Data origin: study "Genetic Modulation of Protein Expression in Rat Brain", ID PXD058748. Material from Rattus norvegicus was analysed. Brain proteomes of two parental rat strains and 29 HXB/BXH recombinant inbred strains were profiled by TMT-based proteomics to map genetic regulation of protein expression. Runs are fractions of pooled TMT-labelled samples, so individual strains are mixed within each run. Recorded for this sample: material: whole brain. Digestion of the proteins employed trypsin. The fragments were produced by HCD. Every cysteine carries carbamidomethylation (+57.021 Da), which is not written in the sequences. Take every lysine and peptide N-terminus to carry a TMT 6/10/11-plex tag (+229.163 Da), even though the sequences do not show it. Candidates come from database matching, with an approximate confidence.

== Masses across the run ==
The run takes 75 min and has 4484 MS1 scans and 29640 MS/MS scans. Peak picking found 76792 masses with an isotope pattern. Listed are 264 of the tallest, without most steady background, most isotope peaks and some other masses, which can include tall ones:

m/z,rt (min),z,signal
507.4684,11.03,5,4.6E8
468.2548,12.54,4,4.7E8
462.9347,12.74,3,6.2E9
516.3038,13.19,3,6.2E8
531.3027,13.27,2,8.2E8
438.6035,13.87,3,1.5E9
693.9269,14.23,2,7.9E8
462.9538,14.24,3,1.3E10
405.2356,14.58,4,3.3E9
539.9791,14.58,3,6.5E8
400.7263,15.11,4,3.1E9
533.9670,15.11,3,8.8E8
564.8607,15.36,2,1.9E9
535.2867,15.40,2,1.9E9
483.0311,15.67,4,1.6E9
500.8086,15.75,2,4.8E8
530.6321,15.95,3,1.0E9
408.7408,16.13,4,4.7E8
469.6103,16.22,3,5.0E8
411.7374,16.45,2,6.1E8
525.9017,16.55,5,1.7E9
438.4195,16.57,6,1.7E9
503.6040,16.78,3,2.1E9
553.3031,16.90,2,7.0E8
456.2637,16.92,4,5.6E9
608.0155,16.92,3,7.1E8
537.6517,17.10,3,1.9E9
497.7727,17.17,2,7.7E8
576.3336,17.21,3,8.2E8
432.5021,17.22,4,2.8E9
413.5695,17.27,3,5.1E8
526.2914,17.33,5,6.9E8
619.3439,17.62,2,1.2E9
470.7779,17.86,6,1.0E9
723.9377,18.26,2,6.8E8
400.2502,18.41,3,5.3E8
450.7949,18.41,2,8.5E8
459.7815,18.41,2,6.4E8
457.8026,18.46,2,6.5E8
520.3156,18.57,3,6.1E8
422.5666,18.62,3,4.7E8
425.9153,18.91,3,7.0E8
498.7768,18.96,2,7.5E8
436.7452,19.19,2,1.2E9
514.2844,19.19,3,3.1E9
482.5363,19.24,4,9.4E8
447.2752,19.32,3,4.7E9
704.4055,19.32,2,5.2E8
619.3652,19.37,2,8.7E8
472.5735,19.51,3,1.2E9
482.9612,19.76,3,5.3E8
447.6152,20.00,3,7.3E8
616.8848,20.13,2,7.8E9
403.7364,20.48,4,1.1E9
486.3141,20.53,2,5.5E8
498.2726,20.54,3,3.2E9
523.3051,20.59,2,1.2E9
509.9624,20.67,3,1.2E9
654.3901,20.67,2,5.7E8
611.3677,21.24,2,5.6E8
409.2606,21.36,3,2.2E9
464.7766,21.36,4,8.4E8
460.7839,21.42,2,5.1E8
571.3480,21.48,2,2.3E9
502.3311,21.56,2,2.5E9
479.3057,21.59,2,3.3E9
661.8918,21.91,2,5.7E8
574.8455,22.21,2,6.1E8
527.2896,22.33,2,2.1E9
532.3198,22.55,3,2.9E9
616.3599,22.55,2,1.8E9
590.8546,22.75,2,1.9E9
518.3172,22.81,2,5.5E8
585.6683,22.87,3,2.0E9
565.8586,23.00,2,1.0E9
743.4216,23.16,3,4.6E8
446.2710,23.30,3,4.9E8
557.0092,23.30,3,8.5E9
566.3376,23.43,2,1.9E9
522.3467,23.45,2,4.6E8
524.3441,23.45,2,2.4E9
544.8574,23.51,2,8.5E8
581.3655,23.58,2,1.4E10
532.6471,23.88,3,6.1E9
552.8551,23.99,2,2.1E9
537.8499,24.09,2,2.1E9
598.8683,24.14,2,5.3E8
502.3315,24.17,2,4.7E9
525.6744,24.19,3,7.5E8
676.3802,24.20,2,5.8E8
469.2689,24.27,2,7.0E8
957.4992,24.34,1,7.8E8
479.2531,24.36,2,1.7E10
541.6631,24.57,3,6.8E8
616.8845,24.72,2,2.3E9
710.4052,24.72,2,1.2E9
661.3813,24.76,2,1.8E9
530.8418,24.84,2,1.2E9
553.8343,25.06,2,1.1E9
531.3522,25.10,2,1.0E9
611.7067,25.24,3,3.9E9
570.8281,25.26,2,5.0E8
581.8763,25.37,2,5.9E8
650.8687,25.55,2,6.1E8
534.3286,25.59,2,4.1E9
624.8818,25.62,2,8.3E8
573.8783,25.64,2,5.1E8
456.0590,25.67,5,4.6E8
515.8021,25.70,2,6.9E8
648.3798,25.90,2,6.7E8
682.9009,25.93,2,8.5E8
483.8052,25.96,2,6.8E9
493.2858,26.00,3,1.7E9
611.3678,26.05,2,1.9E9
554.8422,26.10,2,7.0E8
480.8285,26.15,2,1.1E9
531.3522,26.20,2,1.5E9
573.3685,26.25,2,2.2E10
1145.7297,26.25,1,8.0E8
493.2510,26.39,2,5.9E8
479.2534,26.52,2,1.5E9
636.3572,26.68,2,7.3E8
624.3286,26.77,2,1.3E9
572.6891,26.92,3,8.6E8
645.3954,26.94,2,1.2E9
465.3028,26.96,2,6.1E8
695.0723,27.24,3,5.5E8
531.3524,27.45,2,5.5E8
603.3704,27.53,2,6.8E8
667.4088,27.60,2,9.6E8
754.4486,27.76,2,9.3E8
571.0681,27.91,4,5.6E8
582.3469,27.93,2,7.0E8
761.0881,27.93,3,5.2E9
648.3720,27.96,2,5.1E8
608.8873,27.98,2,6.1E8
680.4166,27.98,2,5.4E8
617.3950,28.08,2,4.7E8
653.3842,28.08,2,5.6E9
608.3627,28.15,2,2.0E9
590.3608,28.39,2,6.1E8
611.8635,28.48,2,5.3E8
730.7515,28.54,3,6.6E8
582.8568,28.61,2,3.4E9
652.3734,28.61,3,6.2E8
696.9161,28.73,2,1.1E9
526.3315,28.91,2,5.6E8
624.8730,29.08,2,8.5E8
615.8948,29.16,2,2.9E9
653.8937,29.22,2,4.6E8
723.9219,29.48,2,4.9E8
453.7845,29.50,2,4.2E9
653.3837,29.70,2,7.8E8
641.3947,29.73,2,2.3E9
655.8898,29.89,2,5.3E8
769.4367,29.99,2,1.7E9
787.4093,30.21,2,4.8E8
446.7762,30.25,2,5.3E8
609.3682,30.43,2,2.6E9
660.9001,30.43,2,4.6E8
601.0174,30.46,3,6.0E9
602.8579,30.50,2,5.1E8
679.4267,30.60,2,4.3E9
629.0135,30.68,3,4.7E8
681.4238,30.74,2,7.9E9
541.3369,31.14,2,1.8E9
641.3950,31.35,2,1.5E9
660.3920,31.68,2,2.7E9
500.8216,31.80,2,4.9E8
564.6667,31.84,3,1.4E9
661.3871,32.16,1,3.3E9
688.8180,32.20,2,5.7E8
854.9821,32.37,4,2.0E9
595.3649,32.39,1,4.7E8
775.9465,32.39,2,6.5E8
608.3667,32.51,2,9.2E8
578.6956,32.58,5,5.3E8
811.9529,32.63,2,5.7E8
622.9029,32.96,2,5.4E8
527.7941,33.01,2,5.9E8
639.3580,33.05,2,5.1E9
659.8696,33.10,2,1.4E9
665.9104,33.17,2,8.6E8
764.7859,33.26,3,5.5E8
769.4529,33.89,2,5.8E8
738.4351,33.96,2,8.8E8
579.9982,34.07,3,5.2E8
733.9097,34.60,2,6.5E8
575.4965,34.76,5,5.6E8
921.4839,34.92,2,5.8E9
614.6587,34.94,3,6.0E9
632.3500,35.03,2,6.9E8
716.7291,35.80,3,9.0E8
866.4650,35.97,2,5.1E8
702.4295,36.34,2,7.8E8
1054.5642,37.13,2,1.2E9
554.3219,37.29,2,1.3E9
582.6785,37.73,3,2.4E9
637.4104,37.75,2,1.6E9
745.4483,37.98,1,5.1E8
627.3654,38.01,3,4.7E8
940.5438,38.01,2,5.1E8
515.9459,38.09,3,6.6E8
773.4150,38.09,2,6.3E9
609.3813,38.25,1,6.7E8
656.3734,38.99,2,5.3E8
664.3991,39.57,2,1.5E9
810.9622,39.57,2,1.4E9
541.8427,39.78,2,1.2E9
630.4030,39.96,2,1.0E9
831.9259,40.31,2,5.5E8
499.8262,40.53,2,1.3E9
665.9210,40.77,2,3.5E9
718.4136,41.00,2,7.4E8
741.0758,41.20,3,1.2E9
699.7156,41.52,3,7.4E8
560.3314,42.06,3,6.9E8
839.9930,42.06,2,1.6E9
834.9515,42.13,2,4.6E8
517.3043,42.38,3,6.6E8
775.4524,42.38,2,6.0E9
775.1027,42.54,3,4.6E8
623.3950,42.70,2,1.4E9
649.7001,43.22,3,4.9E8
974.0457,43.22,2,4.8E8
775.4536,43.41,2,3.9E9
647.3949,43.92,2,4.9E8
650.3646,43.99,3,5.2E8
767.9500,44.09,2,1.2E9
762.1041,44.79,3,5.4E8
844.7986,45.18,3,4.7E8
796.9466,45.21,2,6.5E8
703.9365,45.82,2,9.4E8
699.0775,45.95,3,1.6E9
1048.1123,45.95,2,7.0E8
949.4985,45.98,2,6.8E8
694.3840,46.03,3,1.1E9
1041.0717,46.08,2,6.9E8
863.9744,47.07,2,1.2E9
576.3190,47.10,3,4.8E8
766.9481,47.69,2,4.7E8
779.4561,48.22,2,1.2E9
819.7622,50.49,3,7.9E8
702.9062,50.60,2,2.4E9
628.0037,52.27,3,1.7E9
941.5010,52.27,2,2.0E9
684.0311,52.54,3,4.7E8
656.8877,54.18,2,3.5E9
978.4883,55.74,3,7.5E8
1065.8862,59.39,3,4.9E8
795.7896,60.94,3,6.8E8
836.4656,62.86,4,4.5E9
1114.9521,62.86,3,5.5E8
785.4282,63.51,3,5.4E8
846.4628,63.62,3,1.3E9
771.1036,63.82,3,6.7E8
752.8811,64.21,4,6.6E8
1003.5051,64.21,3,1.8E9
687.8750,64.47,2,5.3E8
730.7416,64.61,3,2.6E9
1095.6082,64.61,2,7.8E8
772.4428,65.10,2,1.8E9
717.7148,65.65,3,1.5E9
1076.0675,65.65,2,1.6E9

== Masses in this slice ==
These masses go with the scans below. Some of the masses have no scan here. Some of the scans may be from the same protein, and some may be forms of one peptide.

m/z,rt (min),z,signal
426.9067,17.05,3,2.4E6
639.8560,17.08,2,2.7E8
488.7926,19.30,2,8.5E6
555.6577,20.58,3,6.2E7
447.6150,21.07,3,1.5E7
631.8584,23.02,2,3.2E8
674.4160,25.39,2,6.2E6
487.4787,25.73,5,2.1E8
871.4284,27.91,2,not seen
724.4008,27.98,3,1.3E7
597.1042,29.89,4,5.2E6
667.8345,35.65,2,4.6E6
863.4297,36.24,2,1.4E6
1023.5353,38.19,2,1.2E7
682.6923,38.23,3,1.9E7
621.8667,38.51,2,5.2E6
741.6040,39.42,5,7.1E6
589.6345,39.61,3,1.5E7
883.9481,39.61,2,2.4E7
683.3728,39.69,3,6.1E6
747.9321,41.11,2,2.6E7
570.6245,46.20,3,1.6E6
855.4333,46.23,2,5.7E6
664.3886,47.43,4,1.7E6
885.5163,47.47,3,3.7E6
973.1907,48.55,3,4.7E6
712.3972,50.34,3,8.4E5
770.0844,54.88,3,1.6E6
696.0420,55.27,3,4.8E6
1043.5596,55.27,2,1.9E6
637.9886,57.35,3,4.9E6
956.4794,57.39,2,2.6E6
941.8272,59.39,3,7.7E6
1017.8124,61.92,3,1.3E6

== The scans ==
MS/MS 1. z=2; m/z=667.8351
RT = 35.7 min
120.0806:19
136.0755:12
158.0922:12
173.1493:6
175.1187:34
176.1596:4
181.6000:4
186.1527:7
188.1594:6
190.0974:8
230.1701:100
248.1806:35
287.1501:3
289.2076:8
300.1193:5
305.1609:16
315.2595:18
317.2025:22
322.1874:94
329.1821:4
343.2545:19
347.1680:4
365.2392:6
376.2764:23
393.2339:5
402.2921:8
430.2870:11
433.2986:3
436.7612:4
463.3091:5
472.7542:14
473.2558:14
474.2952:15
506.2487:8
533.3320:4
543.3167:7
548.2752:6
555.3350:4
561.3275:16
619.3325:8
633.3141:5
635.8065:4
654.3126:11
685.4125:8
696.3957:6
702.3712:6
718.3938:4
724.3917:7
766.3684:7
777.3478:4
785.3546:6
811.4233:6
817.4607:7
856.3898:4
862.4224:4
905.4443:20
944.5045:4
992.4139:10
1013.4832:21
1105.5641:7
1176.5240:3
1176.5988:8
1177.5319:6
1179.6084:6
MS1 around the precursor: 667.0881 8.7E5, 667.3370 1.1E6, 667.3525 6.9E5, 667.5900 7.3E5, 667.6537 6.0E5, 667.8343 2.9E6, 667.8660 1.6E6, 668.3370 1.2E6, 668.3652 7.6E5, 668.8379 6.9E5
Sequence: IMSYSSDFR (very high)
Explained peaks: {"imm F": 120.0806, "imm Y": 136.0755, "y1-NH3": 158.0922, "y1": 175.1187, "intact tag": 230.1701, "y2-NH3": 305.1609, "a1": 315.2595, "y2": 322.1874, "b1": 343.2545, "b2": 474.2952, "a3": 533.3320, "b3-H2O": 543.3167, "b3": 561.3275, "a4": 696.3957, "b4": 724.3917, "b5": 811.4233, "y8": 992.4139, "b7": 1013.4832}

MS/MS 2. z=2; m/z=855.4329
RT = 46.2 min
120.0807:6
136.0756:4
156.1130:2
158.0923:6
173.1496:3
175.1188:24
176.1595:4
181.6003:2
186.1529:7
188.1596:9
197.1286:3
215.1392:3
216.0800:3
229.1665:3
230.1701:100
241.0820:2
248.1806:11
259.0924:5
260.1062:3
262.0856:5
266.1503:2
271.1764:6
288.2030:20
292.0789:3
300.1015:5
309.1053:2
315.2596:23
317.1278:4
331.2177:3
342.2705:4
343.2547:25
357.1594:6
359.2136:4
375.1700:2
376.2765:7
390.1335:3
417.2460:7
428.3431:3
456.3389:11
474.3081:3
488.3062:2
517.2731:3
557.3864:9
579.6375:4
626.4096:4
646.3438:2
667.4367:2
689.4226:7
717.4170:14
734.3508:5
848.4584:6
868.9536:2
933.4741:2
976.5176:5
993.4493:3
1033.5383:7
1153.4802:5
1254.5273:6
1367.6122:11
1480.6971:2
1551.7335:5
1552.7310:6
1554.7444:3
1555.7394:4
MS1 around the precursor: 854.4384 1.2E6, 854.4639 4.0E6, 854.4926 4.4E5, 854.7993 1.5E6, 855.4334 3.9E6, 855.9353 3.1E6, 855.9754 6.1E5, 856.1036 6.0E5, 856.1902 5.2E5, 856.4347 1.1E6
Sequence: ILTCMQGMEEIR (very high)
Explained peaks: {"y1-NH3": 158.0923, "y1": 175.1188, "int(LT-H2O)": 197.1286, "int(LT)": 215.1392, "intact tag": 230.1701, "int(EE-H2O)": 241.0820, "int(EE)": 259.0924, "int(MQ)": 260.1062, "int(TC)": 262.0856, "y2-NH3": 271.1764, "y2": 288.2030, "int(CM)": 292.0789, "a1": 315.2596, "int(MQG)": 317.1278, "b1": 343.2547, "int(LTC-H2O)": 357.1594, "int(LTC)": 375.1700, "int(MEE)": 390.1335, "y3": 417.2460, "a2": 428.3431, "b2": 456.3389, "b3": 557.3864, "a4": 689.4226, "b4": 717.4170, "y6": 734.3508, "b5": 848.4584, "b6": 976.5176, "y8": 993.4493, "b7": 1033.5383, "y9": 1153.4802, "y10": 1254.5273, "y11": 1367.6122}

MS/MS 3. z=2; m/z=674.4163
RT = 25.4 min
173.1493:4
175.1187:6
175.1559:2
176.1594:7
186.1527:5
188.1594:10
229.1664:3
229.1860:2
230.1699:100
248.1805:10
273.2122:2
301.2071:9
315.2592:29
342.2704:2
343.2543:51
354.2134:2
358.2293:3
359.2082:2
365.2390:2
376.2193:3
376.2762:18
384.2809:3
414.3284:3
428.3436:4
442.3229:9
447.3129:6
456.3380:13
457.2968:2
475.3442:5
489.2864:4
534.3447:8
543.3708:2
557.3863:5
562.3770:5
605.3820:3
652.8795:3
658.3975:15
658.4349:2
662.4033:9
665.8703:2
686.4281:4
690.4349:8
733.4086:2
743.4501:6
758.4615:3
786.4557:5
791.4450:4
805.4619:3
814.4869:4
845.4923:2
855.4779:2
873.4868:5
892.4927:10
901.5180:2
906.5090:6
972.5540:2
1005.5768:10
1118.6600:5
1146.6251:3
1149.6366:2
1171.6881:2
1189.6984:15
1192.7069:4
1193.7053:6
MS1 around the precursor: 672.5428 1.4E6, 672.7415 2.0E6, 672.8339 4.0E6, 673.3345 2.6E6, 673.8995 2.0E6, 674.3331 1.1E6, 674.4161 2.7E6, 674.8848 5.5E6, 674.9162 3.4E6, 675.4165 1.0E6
Sequence: LVTDQSVK (very high)
Explained peaks: {"intact tag": 230.1699, "a1": 315.2592, "b1": 343.2543, "y1": 376.2762, "a2": 414.3284, "b2": 442.3229, "y2": 475.3442, "b3": 543.3708, "y3": 562.3770, "b4": 658.3975, "y4": 690.4349, "a5": 758.4615, "b5": 786.4557, "y5": 805.4619, "a6": 845.4923, "b6-H2O": 855.4779, "b6": 873.4868, "y6": 906.5090, "b7": 972.5540, "y7": 1005.5768}

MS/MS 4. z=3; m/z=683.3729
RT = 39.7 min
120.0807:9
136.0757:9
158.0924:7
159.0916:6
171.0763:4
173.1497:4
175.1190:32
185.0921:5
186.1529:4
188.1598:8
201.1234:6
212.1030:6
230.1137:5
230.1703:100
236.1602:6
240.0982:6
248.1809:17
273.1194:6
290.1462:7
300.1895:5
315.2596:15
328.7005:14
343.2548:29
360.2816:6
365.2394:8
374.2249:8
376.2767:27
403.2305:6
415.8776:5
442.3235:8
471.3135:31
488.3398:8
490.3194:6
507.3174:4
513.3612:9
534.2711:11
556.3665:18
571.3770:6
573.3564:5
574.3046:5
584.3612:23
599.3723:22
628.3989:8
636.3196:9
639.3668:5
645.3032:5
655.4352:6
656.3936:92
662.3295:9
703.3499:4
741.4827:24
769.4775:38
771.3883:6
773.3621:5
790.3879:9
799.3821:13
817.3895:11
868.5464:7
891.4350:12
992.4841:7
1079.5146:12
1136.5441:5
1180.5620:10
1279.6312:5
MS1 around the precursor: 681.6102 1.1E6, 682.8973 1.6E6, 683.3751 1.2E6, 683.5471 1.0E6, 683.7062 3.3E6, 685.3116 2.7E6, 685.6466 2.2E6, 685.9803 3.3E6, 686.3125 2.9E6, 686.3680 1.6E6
Sequence: LQQGIVTSTTQQMIDR (very high)
Explained peaks: {"y1-NH3": 158.0924, "y1": 175.1190, "int(VT)": 201.1234, "int(TQ-H2O)": 212.1030, "int(TQ)": 230.1137, "intact tag": 230.1703, "y2-NH3": 273.1194, "y2": 290.1462, "a1": 315.2596, "b1": 343.2548, "y3": 403.2305, "b2": 471.3135, "y4": 534.2711, "a3": 571.3770, "b3": 599.3723, "a4": 628.3989, "b4-NH3": 639.3668, "y5-NH3": 645.3032, "b4": 656.3936, "y5": 662.3295, "a5": 741.4827, "b5": 769.4775, "y6-NH3": 773.3621, "y6": 790.3879, "b6": 868.5464, "y7": 891.4350, "y8": 992.4841, "y9": 1079.5146, "y10": 1180.5620, "y11": 1279.6312}

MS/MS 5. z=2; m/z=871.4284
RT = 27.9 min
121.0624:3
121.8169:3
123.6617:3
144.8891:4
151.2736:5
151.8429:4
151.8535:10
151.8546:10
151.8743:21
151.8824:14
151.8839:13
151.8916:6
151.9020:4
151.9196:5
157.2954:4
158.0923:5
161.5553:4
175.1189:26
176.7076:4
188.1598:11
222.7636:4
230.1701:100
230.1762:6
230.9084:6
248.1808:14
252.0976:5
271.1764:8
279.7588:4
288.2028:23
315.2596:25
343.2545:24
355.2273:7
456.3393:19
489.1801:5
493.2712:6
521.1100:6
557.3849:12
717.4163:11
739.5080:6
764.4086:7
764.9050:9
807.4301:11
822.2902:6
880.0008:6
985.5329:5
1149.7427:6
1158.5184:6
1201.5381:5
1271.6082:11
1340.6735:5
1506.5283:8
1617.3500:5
Against scan 2, the neutral mass is about 31.99 Da heavier. Shared peaks include that scan's b1, b2, b3, b4, y1 and y2.
Sequence: ILTCM[Oxidation]QGM[Oxidation]EEIR (very high)
Explained peaks: {"y1-NH3": 158.0923, "y1": 175.1189, "intact tag": 230.1701, "y2-NH3": 271.1764, "y2": 288.2028, "a1": 315.2596, "b1": 343.2545, "b2": 456.3393, "b3": 557.3849, "b4": 717.4163, "b7-CH4SO": 985.5329}

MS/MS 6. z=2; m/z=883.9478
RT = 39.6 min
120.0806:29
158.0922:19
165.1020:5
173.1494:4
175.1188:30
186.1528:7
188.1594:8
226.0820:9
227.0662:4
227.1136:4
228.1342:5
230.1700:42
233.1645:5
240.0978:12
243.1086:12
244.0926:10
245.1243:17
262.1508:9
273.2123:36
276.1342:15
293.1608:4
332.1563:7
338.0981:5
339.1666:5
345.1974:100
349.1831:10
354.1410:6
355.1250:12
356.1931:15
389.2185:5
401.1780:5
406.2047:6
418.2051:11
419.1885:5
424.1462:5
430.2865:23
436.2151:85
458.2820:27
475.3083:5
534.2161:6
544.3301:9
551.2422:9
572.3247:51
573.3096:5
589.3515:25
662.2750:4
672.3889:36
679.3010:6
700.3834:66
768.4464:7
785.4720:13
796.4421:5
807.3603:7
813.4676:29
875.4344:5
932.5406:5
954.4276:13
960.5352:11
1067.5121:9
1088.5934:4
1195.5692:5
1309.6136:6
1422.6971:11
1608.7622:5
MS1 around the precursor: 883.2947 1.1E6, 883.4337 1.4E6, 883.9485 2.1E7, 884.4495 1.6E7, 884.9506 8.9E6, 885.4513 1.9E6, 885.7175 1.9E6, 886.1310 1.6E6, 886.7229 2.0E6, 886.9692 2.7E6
Sequence: DLNQLFQQDSSSR (very high)
Explained peaks: {"imm F": 120.0806, "y1-NH3": 158.0922, "y1": 175.1188, "int(LN)": 228.1342, "intact tag": 230.1700, "int(NQ)": 243.1086, "int(QD)": 244.0926, "y2-NH3": 245.1243, "y2": 262.1508, "int(FQ)": 276.1342, "y3-NH3": 332.1563, "b1": 345.1974, "y3": 349.1831, "int(LNQ)": 356.1931, "int(QLF)": 389.2185, "y4-H2O": 418.2051, "y4-NH3": 419.1885, "a2": 430.2865, "y4": 436.2151, "b2": 458.2820, "y5-NH3": 534.2161, "a3": 544.3301, "y5": 551.2422, "b3": 572.3247, "y6-NH3": 662.2750, "a4": 672.3889, "y6": 679.3010, "b4": 700.3834, "a5": 785.4720, "b5-NH3": 796.4421, "y7": 807.3603, "b5": 813.4676, "precursor-NH3++": 875.4344, "a6": 932.5406, "y8": 954.4276, "b6": 960.5352, "y9": 1067.5121, "b7": 1088.5934, "y10": 1195.5692, "y11": 1309.6136, "y12": 1422.6971}

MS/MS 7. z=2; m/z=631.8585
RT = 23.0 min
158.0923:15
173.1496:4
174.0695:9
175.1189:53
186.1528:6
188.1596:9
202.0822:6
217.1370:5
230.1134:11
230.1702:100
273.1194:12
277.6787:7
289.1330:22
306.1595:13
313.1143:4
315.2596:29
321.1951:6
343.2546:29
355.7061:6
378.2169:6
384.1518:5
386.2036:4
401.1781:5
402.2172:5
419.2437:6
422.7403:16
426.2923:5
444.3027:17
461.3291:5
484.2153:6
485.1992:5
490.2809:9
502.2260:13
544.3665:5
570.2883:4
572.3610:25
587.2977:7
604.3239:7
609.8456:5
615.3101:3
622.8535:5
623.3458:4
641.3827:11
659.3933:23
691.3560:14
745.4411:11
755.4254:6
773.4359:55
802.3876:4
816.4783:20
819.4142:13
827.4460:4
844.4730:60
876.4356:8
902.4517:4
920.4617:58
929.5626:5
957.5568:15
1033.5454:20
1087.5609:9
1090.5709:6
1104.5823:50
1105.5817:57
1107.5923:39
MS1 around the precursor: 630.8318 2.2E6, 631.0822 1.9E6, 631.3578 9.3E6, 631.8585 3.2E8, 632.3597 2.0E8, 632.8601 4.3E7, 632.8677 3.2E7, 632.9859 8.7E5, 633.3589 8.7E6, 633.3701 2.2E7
Sequence: ITQSNAIMR (very high)
Explained peaks: {"y1-NH3": 158.0923, "y1": 175.1189, "int(SN)": 202.0822, "int(TQ)": 230.1134, "intact tag": 230.1702, "int(SNA)": 273.1194, "y2-NH3": 289.1330, "y2": 306.1595, "a1": 315.2596, "b1": 343.2546, "int(SNAI)": 386.2036, "int(QSNA)": 401.1781, "y3-NH3": 402.2172, "y3": 419.2437, "b2-H2O": 426.2923, "b2": 444.3027, "y4": 490.2809, "a3": 544.3665, "b3": 572.3610, "y5-NH3": 587.2977, "y5": 604.3239, "precursor-H2O++": 622.8535, "precursor-NH3++": 623.3458, "b4-H2O": 641.3827, "b4": 659.3933, "y6": 691.3560, "a5": 745.4411, "b5-H2O": 755.4254, "b5": 773.4359, "y7-NH3": 802.3876, "a6": 816.4783, "y7": 819.4142, "b6-NH3": 827.4460, "b6": 844.4730, "y8-H2O": 902.4517, "y8": 920.4617, "a7": 929.5626, "b7": 957.5568}

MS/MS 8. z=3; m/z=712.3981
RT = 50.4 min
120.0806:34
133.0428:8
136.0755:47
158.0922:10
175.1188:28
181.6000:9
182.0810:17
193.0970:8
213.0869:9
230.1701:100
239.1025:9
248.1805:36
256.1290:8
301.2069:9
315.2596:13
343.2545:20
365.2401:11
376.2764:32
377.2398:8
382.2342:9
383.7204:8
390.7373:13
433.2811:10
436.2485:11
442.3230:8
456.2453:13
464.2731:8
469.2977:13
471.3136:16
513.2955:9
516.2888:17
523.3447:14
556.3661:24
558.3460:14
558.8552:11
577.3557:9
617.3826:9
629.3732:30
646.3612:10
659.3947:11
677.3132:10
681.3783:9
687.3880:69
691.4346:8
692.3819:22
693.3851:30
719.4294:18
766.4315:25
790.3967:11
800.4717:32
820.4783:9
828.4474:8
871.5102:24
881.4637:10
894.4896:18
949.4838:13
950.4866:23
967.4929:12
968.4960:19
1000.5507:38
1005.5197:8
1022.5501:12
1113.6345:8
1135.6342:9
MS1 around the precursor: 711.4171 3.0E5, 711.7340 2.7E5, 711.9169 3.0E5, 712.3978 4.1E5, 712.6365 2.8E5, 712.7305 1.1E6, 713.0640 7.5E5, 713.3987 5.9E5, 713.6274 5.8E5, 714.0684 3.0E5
Sequence: LQSEIAELQQHLNQVR (very high)
Explained peaks: {"y1-NH3": 158.0922, "y1": 175.1188, "intact tag": 230.1701, "a1": 315.2596, "b1": 343.2545, "y6++": 383.7204, "b2": 471.3136, "y4": 516.2888, "b3": 558.3460, "y5": 629.3732, "a4": 659.3947, "b4": 687.3880, "y6": 766.4315, "b5": 800.4717, "b6": 871.5102, "y7": 894.4896, "b7": 1000.5507, "y8-NH3": 1005.5197, "y8": 1022.5501, "b8": 1113.6345, "y9": 1135.6342}

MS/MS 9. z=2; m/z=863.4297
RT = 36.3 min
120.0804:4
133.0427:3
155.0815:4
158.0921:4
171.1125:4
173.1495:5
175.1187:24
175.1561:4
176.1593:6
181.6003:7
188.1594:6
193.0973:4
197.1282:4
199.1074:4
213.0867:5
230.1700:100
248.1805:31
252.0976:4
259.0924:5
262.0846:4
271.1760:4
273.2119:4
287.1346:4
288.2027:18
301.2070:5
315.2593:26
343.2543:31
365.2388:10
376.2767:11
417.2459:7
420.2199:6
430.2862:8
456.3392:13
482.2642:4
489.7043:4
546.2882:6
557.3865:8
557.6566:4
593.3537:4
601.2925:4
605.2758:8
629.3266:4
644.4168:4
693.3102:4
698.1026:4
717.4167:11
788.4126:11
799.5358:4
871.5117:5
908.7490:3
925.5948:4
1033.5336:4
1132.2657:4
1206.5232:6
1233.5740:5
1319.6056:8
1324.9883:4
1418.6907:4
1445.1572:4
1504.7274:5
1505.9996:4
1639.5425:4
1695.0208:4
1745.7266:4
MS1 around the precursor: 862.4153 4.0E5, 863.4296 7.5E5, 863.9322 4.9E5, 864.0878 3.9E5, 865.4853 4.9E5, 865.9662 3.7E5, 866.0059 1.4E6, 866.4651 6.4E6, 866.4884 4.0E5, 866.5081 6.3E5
Relative to scan 5, the neutral mass is about 16.00 Da lighter. The peaks in common include scan 5's b1, b2, b3, b4, y1 and y2.
Sequence: ILTCMQGM[Oxidation]EEIR (moderate) or ILTCM[Oxidation]QGMEEIR (very low)
The peaks do not settle the modification site.
Explained peaks (best match): {"imm C(cam)": 133.0427, "y1-NH3": 158.0921, "y1": 175.1187, "intact tag": 230.1700, "y2-NH3": 271.1760, "y2": 288.2027, "a1": 315.2593, "b1": 343.2543, "y3": 417.2459, "b2": 456.3392, "y4": 546.2882, "b3": 557.3865, "y5-CH4SO": 629.3266, "b4": 717.4167, "b7": 1033.5336, "y10-CH4SO": 1206.5232, "y11-CH4SO": 1319.6056}

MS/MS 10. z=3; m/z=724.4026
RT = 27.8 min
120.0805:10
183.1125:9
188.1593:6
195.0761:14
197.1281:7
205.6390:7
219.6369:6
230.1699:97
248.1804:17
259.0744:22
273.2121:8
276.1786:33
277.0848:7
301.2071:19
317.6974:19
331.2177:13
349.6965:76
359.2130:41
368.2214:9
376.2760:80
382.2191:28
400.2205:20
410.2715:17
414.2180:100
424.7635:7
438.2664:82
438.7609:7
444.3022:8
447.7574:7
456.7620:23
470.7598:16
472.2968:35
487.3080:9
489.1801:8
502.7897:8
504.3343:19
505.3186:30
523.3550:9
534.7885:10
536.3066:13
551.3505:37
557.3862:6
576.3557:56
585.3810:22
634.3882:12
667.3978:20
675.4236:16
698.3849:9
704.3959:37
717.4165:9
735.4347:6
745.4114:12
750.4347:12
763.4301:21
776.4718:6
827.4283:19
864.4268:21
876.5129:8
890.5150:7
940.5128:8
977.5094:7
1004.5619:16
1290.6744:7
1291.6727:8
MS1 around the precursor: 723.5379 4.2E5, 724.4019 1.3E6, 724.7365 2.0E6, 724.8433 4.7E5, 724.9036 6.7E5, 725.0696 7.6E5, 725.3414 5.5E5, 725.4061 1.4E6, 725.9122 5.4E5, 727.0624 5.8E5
Sequence: AHLM[Oxidation]EIQVNGGTVAEK (very high)
Explained peaks: {"b2++": 219.6369, "intact tag": 230.1699, "int(M[Oxidation]E-H2O)": 259.0744, "a1": 273.2121, "b3++": 276.1786, "int(M[Oxidation]E)": 277.0848, "b1": 301.2071, "b4++": 349.6965, "y1": 376.2760, "a2": 410.2715, "b5++": 414.2180, "b2": 438.2664, "b6++": 470.7598, "y2-H2O": 487.3080, "y2": 505.3186, "a3": 523.3550, "b7++": 534.7885, "b3": 551.3505, "y3": 576.3557, "b4-CH4SO": 634.3882, "y4": 675.4236, "b4": 698.3849, "b5-CH4SO": 763.4301, "y5": 776.4718, "b5": 827.4283, "b6-CH4SO": 876.5129, "y7": 890.5150, "b6": 940.5128, "y8": 1004.5619}
Another precursor seems to contribute: ELICPACK [z=2] - b2 472.2968, y2 536.3066, b3 585.3810, y4 704.3959, b4 745.4114, y5 864.4268, y6 977.5094

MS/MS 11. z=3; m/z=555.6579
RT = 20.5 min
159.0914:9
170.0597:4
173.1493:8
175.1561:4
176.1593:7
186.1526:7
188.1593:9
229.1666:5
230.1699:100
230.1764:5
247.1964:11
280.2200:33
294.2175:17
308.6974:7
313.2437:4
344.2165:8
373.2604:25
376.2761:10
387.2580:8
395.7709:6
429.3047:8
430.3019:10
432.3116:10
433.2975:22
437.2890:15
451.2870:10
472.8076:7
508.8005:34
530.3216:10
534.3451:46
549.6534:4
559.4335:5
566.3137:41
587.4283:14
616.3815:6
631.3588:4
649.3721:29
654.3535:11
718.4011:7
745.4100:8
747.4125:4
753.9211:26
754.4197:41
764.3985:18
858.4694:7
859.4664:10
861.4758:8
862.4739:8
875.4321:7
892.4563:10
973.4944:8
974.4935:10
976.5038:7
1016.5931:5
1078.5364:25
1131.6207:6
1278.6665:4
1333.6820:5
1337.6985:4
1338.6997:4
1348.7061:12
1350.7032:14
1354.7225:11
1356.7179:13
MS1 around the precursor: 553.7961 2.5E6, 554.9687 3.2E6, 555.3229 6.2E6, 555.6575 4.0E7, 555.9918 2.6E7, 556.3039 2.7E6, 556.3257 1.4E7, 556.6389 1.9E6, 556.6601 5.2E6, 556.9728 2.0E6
Sequence: KWQDDTGK (very high)
Explained peaks: {"imm W": 159.0914, "intact tag": 230.1699, "b1++": 294.2175, "y1": 376.2761, "b2++": 387.2580, "y2": 433.2975, "b3++": 451.2870, "b4++": 508.8005, "y3": 534.3451, "precursor-H2O+++": 549.6534, "a1": 559.4335, "b5++": 566.3137, "b1": 587.4283, "y4-H2O": 631.3588, "y4": 649.3721, "y5": 764.3985, "y6-NH3": 875.4321, "y6": 892.4563, "b4": 1016.5931, "y7": 1078.5364, "b5": 1131.6207}

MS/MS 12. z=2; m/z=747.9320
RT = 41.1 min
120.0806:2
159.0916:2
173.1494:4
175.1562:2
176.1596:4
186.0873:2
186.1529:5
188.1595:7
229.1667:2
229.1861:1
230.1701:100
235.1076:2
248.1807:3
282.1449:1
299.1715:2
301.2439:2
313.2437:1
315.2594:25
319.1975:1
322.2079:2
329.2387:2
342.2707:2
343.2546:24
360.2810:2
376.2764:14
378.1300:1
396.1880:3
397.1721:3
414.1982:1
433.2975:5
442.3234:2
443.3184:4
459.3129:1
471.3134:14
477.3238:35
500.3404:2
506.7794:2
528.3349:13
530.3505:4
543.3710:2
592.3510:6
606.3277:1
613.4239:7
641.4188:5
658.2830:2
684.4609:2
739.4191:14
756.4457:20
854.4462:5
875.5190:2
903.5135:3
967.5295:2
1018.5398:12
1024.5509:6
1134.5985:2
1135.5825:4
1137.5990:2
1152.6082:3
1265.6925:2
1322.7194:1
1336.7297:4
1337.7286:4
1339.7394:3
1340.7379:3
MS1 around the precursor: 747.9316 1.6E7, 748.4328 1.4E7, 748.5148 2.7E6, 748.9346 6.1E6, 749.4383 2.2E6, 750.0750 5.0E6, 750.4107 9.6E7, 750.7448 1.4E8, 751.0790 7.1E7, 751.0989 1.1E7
Sequence: IQGLDFDTK (very high)
Explained peaks: {"imm F": 120.0806, "int(QG)": 186.0873, "intact tag": 230.1701, "int(QGL)": 299.1715, "a1": 315.2594, "b1": 343.2546, "y1": 376.2764, "int(DFD)": 378.1300, "int(QGLD)": 414.1982, "a2": 443.3184, "y2-H2O": 459.3129, "b2": 471.3134, "y2": 477.3238, "a3": 500.3404, "b3": 528.3349, "y3": 592.3510, "a4": 613.4239, "b4": 641.4188, "y4": 739.4191, "b5": 756.4457, "y5": 854.4462, "a6": 875.5190, "b6": 903.5135, "y6": 967.5295, "b7": 1018.5398, "y7": 1024.5509, "y8-H2O": 1134.5985, "y8-NH3": 1135.5825, "y8": 1152.6082}

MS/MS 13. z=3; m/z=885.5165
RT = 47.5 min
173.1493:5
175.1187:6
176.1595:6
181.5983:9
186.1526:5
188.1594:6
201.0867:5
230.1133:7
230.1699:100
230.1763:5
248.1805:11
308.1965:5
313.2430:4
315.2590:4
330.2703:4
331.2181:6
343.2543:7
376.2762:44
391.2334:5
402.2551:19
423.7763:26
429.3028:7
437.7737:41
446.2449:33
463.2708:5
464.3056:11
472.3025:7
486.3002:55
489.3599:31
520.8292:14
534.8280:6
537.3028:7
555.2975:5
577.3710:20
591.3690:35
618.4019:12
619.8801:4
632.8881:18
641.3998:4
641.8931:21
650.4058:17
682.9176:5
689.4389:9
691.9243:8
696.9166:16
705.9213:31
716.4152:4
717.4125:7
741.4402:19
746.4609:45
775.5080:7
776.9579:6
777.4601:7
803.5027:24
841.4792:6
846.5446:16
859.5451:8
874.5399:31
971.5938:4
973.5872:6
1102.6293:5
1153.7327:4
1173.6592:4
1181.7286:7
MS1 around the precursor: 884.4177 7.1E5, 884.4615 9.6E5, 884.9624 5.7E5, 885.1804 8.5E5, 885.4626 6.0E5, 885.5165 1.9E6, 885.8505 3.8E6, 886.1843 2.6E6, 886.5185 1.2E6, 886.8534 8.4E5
Sequence: TDKAPPLTQAAENIGAELK (very high)
Explained peaks: {"int(AE)": 201.0867, "int(TQ)": 230.1133, "intact tag": 230.1699, "int(PPL)": 308.1965, "b1": 331.2181, "y1": 376.2762, "b3++": 402.2551, "int(KA)": 429.3028, "b4++": 437.7737, "b2": 446.2449, "b5++": 486.3002, "y2": 489.3599, "b6++": 534.8280, "int(PPLTQ)": 537.3028, "b7++": 591.3690, "y3": 618.4019, "b8-H2O++": 632.8881, "b8++": 641.8931, "y4": 689.4389, "b9-H2O++": 696.9166, "b9++": 705.9213, "b10++": 741.4402, "y5": 746.4609, "a3": 775.5080, "b11++": 776.9579, "b11++ 13C": 777.4601, "b3": 803.5027, "b12++": 841.4792, "a4": 846.5446, "y6": 859.5451, "b4": 874.5399, "b5": 971.5938, "y7": 973.5872, "y8": 1102.6293, "a7": 1153.7327, "y9": 1173.6592, "b7": 1181.7286}

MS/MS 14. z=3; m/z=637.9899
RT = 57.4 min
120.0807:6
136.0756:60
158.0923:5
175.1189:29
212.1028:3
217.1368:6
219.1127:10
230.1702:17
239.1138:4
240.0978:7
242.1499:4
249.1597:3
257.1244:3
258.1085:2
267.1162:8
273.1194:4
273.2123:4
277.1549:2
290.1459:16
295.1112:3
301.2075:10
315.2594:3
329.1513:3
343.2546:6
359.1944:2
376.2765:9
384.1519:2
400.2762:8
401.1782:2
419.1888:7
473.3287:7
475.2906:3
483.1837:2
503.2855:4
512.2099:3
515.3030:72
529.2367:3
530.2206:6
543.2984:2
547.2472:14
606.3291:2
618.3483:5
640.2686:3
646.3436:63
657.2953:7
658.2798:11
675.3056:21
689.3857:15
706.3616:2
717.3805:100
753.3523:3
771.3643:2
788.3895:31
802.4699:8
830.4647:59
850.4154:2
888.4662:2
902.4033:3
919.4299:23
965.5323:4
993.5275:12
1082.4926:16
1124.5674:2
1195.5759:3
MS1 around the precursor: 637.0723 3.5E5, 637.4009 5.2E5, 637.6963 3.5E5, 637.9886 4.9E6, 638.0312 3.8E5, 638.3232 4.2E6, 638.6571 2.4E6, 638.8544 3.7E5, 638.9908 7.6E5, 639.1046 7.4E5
Sequence: AVDMALYMLQQEDR (very high)
Explained peaks: {"imm Y": 136.0756, "y1-NH3": 158.0923, "y1": 175.1189, "intact tag": 230.1702, "int(QE-H2O)": 240.0978, "int(LQ)": 242.1499, "int(LY-CO)": 249.1597, "int(QQ)": 257.1244, "int(QE)": 258.1085, "int(YM-CO)": 267.1162, "y2-NH3": 273.1194, "a1": 273.2123, "int(LY)": 277.1549, "y2": 290.1459, "int(YM)": 295.1112, "b1": 301.2075, "y5-H2O++": 329.1513, "b2": 400.2762, "y3-H2O": 401.1782, "y3": 419.1888, "b3": 515.3030, "y4-H2O": 529.2367, "y4-NH3": 530.2206, "y4": 547.2472, "a4": 618.3483, "b4": 646.3436, "y5-H2O": 657.2953, "y5-NH3": 658.2798, "y5": 675.3056, "a5": 689.3857, "b5": 717.3805, "y6-NH3": 771.3643, "y6": 788.3895, "a6": 802.4699, "b6": 830.4647, "y7-NH3": 902.4033, "y7": 919.4299, "a7": 965.5323, "b7": 993.5275, "y8": 1082.4926, "b8": 1124.5674, "y9": 1195.5759}

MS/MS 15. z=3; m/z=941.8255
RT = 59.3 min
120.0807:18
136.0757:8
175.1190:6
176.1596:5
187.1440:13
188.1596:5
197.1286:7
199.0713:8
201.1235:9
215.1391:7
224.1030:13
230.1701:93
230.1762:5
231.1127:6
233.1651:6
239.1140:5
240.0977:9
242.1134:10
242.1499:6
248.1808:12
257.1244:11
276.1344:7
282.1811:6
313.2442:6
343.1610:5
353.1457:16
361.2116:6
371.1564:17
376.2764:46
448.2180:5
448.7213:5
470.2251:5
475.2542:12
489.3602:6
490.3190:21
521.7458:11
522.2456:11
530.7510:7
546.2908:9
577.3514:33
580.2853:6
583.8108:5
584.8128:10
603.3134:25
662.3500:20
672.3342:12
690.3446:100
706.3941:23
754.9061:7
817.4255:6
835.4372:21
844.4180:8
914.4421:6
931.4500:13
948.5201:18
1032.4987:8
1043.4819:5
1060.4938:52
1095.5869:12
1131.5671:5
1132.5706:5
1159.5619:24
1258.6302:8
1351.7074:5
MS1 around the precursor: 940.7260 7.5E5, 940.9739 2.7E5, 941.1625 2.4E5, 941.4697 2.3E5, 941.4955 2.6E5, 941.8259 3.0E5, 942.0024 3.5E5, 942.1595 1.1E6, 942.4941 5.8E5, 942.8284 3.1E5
Sequence: MNAGSPGSEVVTLQQFLEESNK (very high)
Explained peaks: {"imm F": 120.0807, "int(TL-CO)": 187.1440, "int(TL-H2O)": 197.1286, "int(VT)": 201.1235, "int(TL)": 215.1391, "int(GSP-H2O)": 224.1030, "intact tag": 230.1701, "int(GSP)": 242.1134, "int(LQ)": 242.1499, "int(QQ)": 257.1244, "int(QF)": 276.1344, "b1": 361.2116, "int(PGSE)": 371.1564, "y1": 376.2764, "int(PGSEV)": 470.2251, "b2": 475.2542, "y2": 490.3190, "b3": 546.2908, "y3": 577.3514, "b4": 603.3134, "a5": 662.3500, "b5-H2O": 672.3342, "b5": 690.3446, "y4": 706.3941, "y5-H2O": 817.4255, "y5": 835.4372, "b7": 844.4180, "b8": 931.4500, "y6": 948.5201, "a9": 1032.4987, "b9": 1060.4938, "y7": 1095.5869, "a10": 1131.5671, "a10 13C": 1132.5706, "b10": 1159.5619, "b11": 1258.6302, "y9": 1351.7074}

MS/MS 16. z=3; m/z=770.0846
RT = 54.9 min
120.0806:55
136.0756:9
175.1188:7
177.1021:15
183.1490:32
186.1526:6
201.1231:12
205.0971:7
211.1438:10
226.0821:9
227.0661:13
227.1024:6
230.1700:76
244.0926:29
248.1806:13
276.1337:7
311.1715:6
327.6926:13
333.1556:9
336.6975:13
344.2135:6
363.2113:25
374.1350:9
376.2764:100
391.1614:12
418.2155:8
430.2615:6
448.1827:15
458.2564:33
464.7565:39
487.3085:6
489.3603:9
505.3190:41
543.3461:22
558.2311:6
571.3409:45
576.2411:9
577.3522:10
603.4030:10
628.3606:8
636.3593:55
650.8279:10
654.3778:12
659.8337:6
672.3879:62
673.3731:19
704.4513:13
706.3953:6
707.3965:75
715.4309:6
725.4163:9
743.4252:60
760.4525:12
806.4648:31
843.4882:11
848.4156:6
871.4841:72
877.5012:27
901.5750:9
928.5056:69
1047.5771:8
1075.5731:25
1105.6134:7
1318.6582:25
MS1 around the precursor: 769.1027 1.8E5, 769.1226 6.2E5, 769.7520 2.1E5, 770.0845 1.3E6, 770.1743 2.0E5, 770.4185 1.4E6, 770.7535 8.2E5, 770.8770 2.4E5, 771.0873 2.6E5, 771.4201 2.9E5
Sequence: NNITAQGFQDIAVAMEK (very high)
Explained peaks: {"imm F": 120.0806, "int(GF-CO)": 177.1021, "int(GF)": 205.0971, "intact tag": 230.1700, "int(QD)": 244.0926, "int(FQ)": 276.1337, "int(QGF)": 333.1556, "b1": 344.2135, "y1": 376.2764, "int(FQD)": 391.1614, "a2": 430.2615, "int(GFQD)": 448.1827, "b2": 458.2564, "y2-H2O": 487.3085, "y2": 505.3190, "a3": 543.3461, "b3": 571.3409, "y3": 636.3593, "b4-H2O": 654.3778, "b4": 672.3879, "y4": 707.3965, "a5": 715.4309, "b5-H2O": 725.4163, "b5": 743.4252, "y5": 806.4648, "a6": 843.4882, "b6": 871.4841, "y6": 877.5012, "b7": 928.5056, "a8": 1047.5771, "b8": 1075.5731, "y8": 1105.6134, "b10": 1318.6582}

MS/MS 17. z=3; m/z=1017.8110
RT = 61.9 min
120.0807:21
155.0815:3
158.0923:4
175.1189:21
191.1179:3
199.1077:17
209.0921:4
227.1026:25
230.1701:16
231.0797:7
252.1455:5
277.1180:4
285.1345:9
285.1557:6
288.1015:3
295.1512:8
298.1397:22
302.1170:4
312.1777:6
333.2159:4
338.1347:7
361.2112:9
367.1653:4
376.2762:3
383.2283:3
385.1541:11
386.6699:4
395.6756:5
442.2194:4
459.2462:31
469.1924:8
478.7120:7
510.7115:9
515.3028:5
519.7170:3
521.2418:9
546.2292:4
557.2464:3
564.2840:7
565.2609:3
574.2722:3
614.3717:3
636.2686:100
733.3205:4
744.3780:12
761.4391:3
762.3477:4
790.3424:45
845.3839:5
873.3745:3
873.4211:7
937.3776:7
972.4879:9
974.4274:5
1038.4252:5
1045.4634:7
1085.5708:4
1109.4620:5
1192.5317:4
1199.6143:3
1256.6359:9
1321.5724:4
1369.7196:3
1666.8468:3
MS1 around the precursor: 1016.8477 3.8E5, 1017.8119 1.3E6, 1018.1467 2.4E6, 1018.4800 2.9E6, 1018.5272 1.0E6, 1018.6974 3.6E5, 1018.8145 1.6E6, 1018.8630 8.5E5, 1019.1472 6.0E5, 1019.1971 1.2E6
Sequence: MCDPGM[Oxidation]TAFEPEALGNLVEGLDFHR (very high)
Explained peaks: {"imm F": 120.0807, "int(PG)": 155.0815, "y1-NH3": 158.0923, "y1": 175.1189, "int(EP-CO)": 199.1077, "int(EP-H2O)": 209.0921, "int(EP)": 227.1026, "intact tag": 230.1701, "int(FE)": 277.1180, "int(FH)": 285.1345, "int(LGN)": 285.1557, "y2-NH3": 295.1512, "int(PEA)": 298.1397, "int(PGM[Oxidation])": 302.1170, "y2": 312.1777, "a1": 333.2159, "b1": 361.2112, "y3-NH3": 442.2194, "y3": 459.2462, "b2": 521.2418, "y4-NH3": 557.2464, "y4": 574.2722, "b3": 636.2686, "b4": 733.3205, "y6": 744.3780, "a5": 762.3477, "b5": 790.3424, "b6-CH4SO": 873.3745, "y7": 873.4211, "b6": 937.3776, "y8": 972.4879, "b7-CH4SO": 974.4274, "b7": 1038.4252, "b8-CH4SO": 1045.4634, "y9": 1085.5708, "b8": 1109.4620, "b9-CH4SO": 1192.5317, "y10": 1199.6143, "y11": 1256.6359, "b10-CH4SO": 1321.5724, "y12": 1369.7196, "y15": 1666.8468}

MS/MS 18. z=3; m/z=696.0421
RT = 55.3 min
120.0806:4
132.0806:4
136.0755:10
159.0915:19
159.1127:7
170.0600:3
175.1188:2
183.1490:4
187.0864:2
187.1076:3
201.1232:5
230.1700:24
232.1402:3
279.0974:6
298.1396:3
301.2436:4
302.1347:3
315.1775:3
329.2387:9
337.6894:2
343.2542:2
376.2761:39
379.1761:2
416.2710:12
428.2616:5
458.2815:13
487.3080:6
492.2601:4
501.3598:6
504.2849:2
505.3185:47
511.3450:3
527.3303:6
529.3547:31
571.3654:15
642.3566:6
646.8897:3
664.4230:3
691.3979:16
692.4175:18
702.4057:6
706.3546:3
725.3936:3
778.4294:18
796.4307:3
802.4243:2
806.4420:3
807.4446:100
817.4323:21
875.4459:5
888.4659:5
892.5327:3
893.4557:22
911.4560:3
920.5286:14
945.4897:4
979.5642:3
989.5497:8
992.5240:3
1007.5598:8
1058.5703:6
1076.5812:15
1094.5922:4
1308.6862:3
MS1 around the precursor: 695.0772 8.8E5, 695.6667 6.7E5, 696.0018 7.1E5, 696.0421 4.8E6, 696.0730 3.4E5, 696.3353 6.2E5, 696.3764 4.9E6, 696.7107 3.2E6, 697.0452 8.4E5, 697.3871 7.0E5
Sequence: VSLYDLSSVDSWEK (very high)
Explained peaks: {"imm Y": 136.0755, "imm W": 159.0915, "int(SV-CO)": 159.1127, "int(SV)": 187.1076, "int(SL)": 201.1232, "intact tag": 230.1700, "int(YD)": 279.0974, "a1": 301.2436, "int(SVD)": 302.1347, "b1": 329.2387, "y3-NH3++": 337.6894, "y1": 376.2761, "b2": 416.2710, "y2-H2O": 487.3080, "a3": 501.3598, "y2": 505.3185, "b3-H2O": 511.3450, "b3": 529.3547, "a4": 664.4230, "y3": 691.3979, "b4": 692.4175, "y4": 778.4294, "b5": 807.4446, "y5-H2O": 875.4459, "a6": 892.5327, "y5": 893.4557, "b6": 920.5286, "a7": 979.5642, "b7-H2O": 989.5497, "y6": 992.5240, "b7": 1007.5598, "b8-H2O": 1076.5812, "b8": 1094.5922, "b10": 1308.6862}
Another precursor seems to contribute: LDLMDAGTDAM[Oxidation]DVLM[Oxidation]GR [z=3] - y1 175.1188, y2 232.1402, y3 379.1761, b2 458.2815, y4 492.2601, b3 571.3654, b4 702.4057, y6 706.3546, b5 817.4323, b6 888.4659, b7 945.4897

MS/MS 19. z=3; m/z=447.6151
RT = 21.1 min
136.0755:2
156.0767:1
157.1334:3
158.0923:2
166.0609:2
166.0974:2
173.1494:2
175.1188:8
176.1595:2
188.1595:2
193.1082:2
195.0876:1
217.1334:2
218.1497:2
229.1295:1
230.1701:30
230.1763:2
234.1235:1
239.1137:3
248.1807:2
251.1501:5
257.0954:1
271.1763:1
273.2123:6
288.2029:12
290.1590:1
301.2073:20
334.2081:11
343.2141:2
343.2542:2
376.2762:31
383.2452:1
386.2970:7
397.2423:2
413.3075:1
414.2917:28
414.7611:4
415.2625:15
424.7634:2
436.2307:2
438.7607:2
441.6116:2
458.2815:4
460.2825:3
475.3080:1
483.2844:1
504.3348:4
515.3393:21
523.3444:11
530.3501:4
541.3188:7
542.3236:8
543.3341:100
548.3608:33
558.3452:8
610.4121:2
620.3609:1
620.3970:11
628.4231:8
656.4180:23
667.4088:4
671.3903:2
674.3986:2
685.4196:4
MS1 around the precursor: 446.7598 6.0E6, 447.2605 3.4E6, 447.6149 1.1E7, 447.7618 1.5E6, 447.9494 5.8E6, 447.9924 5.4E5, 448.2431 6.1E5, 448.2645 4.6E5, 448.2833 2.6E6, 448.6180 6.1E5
Sequence: ALEIHTAK (very high)
Explained peaks: {"intact tag": 230.1701, "int(HT)": 239.1137, "int(IH)": 251.1501, "a1": 273.2123, "b1": 301.2073, "y4-H2O++": 334.2081, "y4++": 343.2141, "y1": 376.2762, "a2": 386.2970, "b5++": 397.2423, "b2": 414.2917, "b6-H2O++": 438.7607, "precursor-H2O+++": 441.6116, "b7++": 483.2844, "a3": 515.3393, "y3-H2O": 530.3501, "b3": 543.3341, "y3": 548.3608, "a4": 628.4231, "b4": 656.4180, "y4-H2O": 667.4088, "y4": 685.4196}

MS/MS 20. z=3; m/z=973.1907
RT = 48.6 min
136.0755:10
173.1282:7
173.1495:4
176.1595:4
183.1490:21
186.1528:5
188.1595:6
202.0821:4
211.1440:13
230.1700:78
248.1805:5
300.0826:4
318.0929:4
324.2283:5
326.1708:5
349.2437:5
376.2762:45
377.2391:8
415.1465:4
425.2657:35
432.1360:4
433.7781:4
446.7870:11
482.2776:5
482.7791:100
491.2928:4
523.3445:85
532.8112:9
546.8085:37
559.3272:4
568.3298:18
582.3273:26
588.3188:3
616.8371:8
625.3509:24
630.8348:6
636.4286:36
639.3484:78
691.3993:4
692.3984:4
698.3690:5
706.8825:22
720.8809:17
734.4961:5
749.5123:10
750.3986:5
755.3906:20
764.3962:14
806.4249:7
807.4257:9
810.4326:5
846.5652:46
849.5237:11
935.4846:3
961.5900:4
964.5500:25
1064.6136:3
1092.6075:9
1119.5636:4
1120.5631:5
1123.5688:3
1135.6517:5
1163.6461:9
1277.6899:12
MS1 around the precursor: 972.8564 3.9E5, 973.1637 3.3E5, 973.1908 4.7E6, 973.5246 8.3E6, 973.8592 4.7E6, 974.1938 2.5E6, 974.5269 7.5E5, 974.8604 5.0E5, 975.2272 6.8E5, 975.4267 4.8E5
Sequence: FKDDQANYSLNSDDPLIFK (very high)
Explained peaks: {"imm Y": 136.0755, "int(PL-CO)": 183.1490, "int(NS)": 202.0821, "int(PL)": 211.1440, "intact tag": 230.1700, "int(SDD-H2O)": 300.0826, "int(SDD)": 318.0929, "int(PLI)": 324.2283, "int(DPL)": 326.1708, "a1": 349.2437, "y1": 376.2762, "b1": 377.2391, "int(SDDP)": 415.1465, "b3++": 425.2657, "int(NSDD)": 432.1360, "b4++": 482.7791, "y2": 523.3445, "b5++": 546.8085, "b6++": 582.3273, "int(KDD)": 588.3188, "b7-NH3++": 630.8348, "y3": 636.4286, "b7++": 639.3484, "b8++": 720.8809, "b2": 734.4961, "y4": 749.5123, "b9-H2O++": 755.3906, "b9++": 764.3962, "y5": 846.5652, "b3": 849.5237, "y6": 961.5900, "b4": 964.5500, "a5": 1064.6136, "b5": 1092.6075, "a6": 1135.6517, "b6": 1163.6461, "b7": 1277.6899}

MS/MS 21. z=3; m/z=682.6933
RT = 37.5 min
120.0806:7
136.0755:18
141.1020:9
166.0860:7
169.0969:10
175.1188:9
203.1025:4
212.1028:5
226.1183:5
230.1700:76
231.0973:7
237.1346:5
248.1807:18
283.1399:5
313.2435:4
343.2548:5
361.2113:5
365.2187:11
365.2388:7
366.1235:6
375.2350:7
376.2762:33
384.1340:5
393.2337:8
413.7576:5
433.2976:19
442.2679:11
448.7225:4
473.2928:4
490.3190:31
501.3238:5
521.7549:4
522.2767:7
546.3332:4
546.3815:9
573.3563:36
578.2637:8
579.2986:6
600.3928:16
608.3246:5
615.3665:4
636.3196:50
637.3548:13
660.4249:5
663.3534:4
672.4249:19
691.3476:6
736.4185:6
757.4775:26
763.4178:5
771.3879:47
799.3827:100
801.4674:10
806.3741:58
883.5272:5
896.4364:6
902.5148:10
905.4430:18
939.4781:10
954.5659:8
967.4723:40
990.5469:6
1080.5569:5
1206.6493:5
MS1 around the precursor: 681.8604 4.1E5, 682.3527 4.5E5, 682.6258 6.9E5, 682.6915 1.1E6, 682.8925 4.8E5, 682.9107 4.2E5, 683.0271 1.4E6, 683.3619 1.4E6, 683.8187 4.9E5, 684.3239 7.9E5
Sequence: YEGGYPALTEVM[Oxidation]NK (very high)
Explained peaks: {"imm Y": 136.0755, "intact tag": 230.1700, "a1": 365.2388, "y1": 376.2762, "b1": 393.2337, "y2-NH3": 473.2928, "y2": 490.3190, "b2": 522.2767, "y3-CH4SO": 573.3563, "b3": 579.2986, "a4": 608.3246, "b4": 636.3196, "y3": 637.3548, "y4-CH4SO": 672.4249, "y4": 736.4185, "a5": 771.3879, "b5": 799.3827, "y5-CH4SO": 801.4674, "b6": 896.4364, "y6-CH4SO": 902.5148, "a7": 939.4781, "b7": 967.4723, "b8": 1080.5569}
Another precursor seems to contribute: MCGIDVHMDPNIGK [z=3] - y2 433.2976, y3 546.3815, b3 578.2637, y4 660.4249, b4 691.3476, y5 757.4775, b5 806.3741, b6 905.4430

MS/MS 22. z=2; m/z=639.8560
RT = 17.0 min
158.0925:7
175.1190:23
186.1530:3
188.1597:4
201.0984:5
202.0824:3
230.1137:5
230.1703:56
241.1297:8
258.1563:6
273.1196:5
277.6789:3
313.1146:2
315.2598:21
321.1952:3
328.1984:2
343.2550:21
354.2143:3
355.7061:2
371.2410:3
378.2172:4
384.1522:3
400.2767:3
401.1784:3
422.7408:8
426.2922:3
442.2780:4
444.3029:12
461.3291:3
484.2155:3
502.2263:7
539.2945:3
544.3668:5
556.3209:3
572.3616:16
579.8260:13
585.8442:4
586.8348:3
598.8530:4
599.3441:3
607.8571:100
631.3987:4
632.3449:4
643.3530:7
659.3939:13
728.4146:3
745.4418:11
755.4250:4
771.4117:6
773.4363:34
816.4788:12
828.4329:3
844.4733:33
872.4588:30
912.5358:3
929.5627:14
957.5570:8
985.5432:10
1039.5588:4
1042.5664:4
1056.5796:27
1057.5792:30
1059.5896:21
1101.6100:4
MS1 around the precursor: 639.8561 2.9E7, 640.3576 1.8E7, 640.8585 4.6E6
Relative to scan 7, the neutral mass is about 15.99 Da heavier. The peaks in common include that scan's b1, b2, b3, b4, b5, b6, b7 and y1.
Sequence: ITQSNAIM[Oxidation]R (very high)
Explained peaks: {"y1-NH3": 158.0925, "y1": 175.1190, "intact tag": 230.1703, "y2-CH4SO": 258.1563, "int(SNA)": 273.1196, "a1": 315.2598, "b1": 343.2550, "y3-CH4SO": 371.2410, "int(QSNA)": 401.1784, "b2-H2O": 426.2922, "y4-CH4SO": 442.2780, "b2": 444.3029, "a3": 544.3668, "y5-CH4SO": 556.3209, "b3": 572.3616, "precursor-CH4SO++": 607.8571, "a4": 631.3987, "y6-CH4SO": 643.3530, "b4": 659.3939, "a5": 745.4418, "b5-H2O": 755.4250, "y7-CH4SO": 771.4117, "b5": 773.4363, "a6": 816.4788, "b6": 844.4733, "y8-CH4SO": 872.4588, "a7": 929.5627, "b7": 957.5570}

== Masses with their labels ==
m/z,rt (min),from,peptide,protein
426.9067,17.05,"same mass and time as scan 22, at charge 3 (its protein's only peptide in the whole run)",ITQSNAIM[Oxidation]R,Gstm1 (rests on one peptide)
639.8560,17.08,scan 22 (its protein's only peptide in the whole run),ITQSNAIM[Oxidation]R,Gstm1 (rests on one peptide)
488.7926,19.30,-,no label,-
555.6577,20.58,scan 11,KWQDDTGK,Rpl3
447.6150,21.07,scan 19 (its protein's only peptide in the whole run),ALEIHTAK,Mb21d2 (rests on one peptide)
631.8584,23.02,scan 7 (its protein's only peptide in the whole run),ITQSNAIMR,Gstm1 (rests on one peptide)
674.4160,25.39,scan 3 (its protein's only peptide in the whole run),LVTDQSVK,Fbxl17 (rests on one peptide)
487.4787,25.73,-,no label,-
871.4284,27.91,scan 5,ILTCM[Oxidation]QGM[Oxidation]EEIR,Ubr1
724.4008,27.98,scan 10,AHLM[Oxidation]EIQVNGGTVAEK,Rpl3
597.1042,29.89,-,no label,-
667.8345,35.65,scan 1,IMSYSSDFR,Ubr1
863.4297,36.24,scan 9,ILTCMQGM[Oxidation]EEIR (site uncertain),Ubr1
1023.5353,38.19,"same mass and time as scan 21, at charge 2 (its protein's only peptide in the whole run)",YEGGYPALTEVM[Oxidation]NK,Nipsnap2 (rests on one peptide)
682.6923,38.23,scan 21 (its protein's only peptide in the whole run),YEGGYPALTEVM[Oxidation]NK,Nipsnap2 (rests on one peptide)
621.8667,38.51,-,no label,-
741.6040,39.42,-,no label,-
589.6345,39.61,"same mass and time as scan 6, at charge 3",DLNQLFQQDSSSR,Erc1
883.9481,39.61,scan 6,DLNQLFQQDSSSR,Erc1
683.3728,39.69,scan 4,LQQGIVTSTTQQMIDR,Carmil1
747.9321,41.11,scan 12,IQGLDFDTK,Ccdc88a
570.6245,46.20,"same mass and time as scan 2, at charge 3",ILTCMQGMEEIR,Ubr1
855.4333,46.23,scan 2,ILTCMQGMEEIR,Ubr1
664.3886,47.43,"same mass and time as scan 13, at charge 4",TDKAPPLTQAAENIGAELK,Slc30a9
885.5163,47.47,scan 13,TDKAPPLTQAAENIGAELK,Slc30a9
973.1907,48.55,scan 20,FKDDQANYSLNSDDPLIFK,Ada
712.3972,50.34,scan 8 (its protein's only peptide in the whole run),LQSEIAELQQHLNQVR,Unc13b (or a close relative) (rests on one peptide)
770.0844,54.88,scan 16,NNITAQGFQDIAVAMEK,Carmil1
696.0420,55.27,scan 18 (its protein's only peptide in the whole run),VSLYDLSSVDSWEK,Trpv2 (rests on one peptide)
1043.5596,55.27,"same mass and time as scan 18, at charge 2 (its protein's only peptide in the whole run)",VSLYDLSSVDSWEK,Trpv2 (rests on one peptide)
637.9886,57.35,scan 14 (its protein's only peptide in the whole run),AVDMALYMLQQEDR,Acp6 (rests on one peptide)
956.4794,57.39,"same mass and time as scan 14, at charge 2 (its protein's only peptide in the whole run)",AVDMALYMLQQEDR,Acp6 (rests on one peptide)
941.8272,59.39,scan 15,MNAGSPGSEVVTLQQFLEESNK,Ccdc88a
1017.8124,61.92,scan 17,MCDPGM[Oxidation]TAFEPEALGNLVEGLDFHR,Camk2a

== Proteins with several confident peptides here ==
- Scans 1, 2, 5 and 9: 2 peptides of E3 ubiquitin-protein ligase (Ubr1, D5MTG9). These scans cover residues 324-332 and 508-519 of its 1757 residues.
- Scans 4 and 16: 2 peptides of Capping protein regulator and myosin 1 linker 1 (Carmil1, A0A8I6A2B1). These scans cover residues 609-625 and 678-693 of its 1423 residues.
- Scans 10 and 11: 2 peptides of Large ribosomal subunit protein uL3 (Rpl3, P21531). These scans cover residues 136-143 and 178-193 of its 403 residues.
- Scans 12 and 15: 2 peptides of Coiled coil domain containing 88A (Ccdc88a, A0ABK0LW68). These scans cover residues 145-153 and 1673-1694 of its 2016 residues.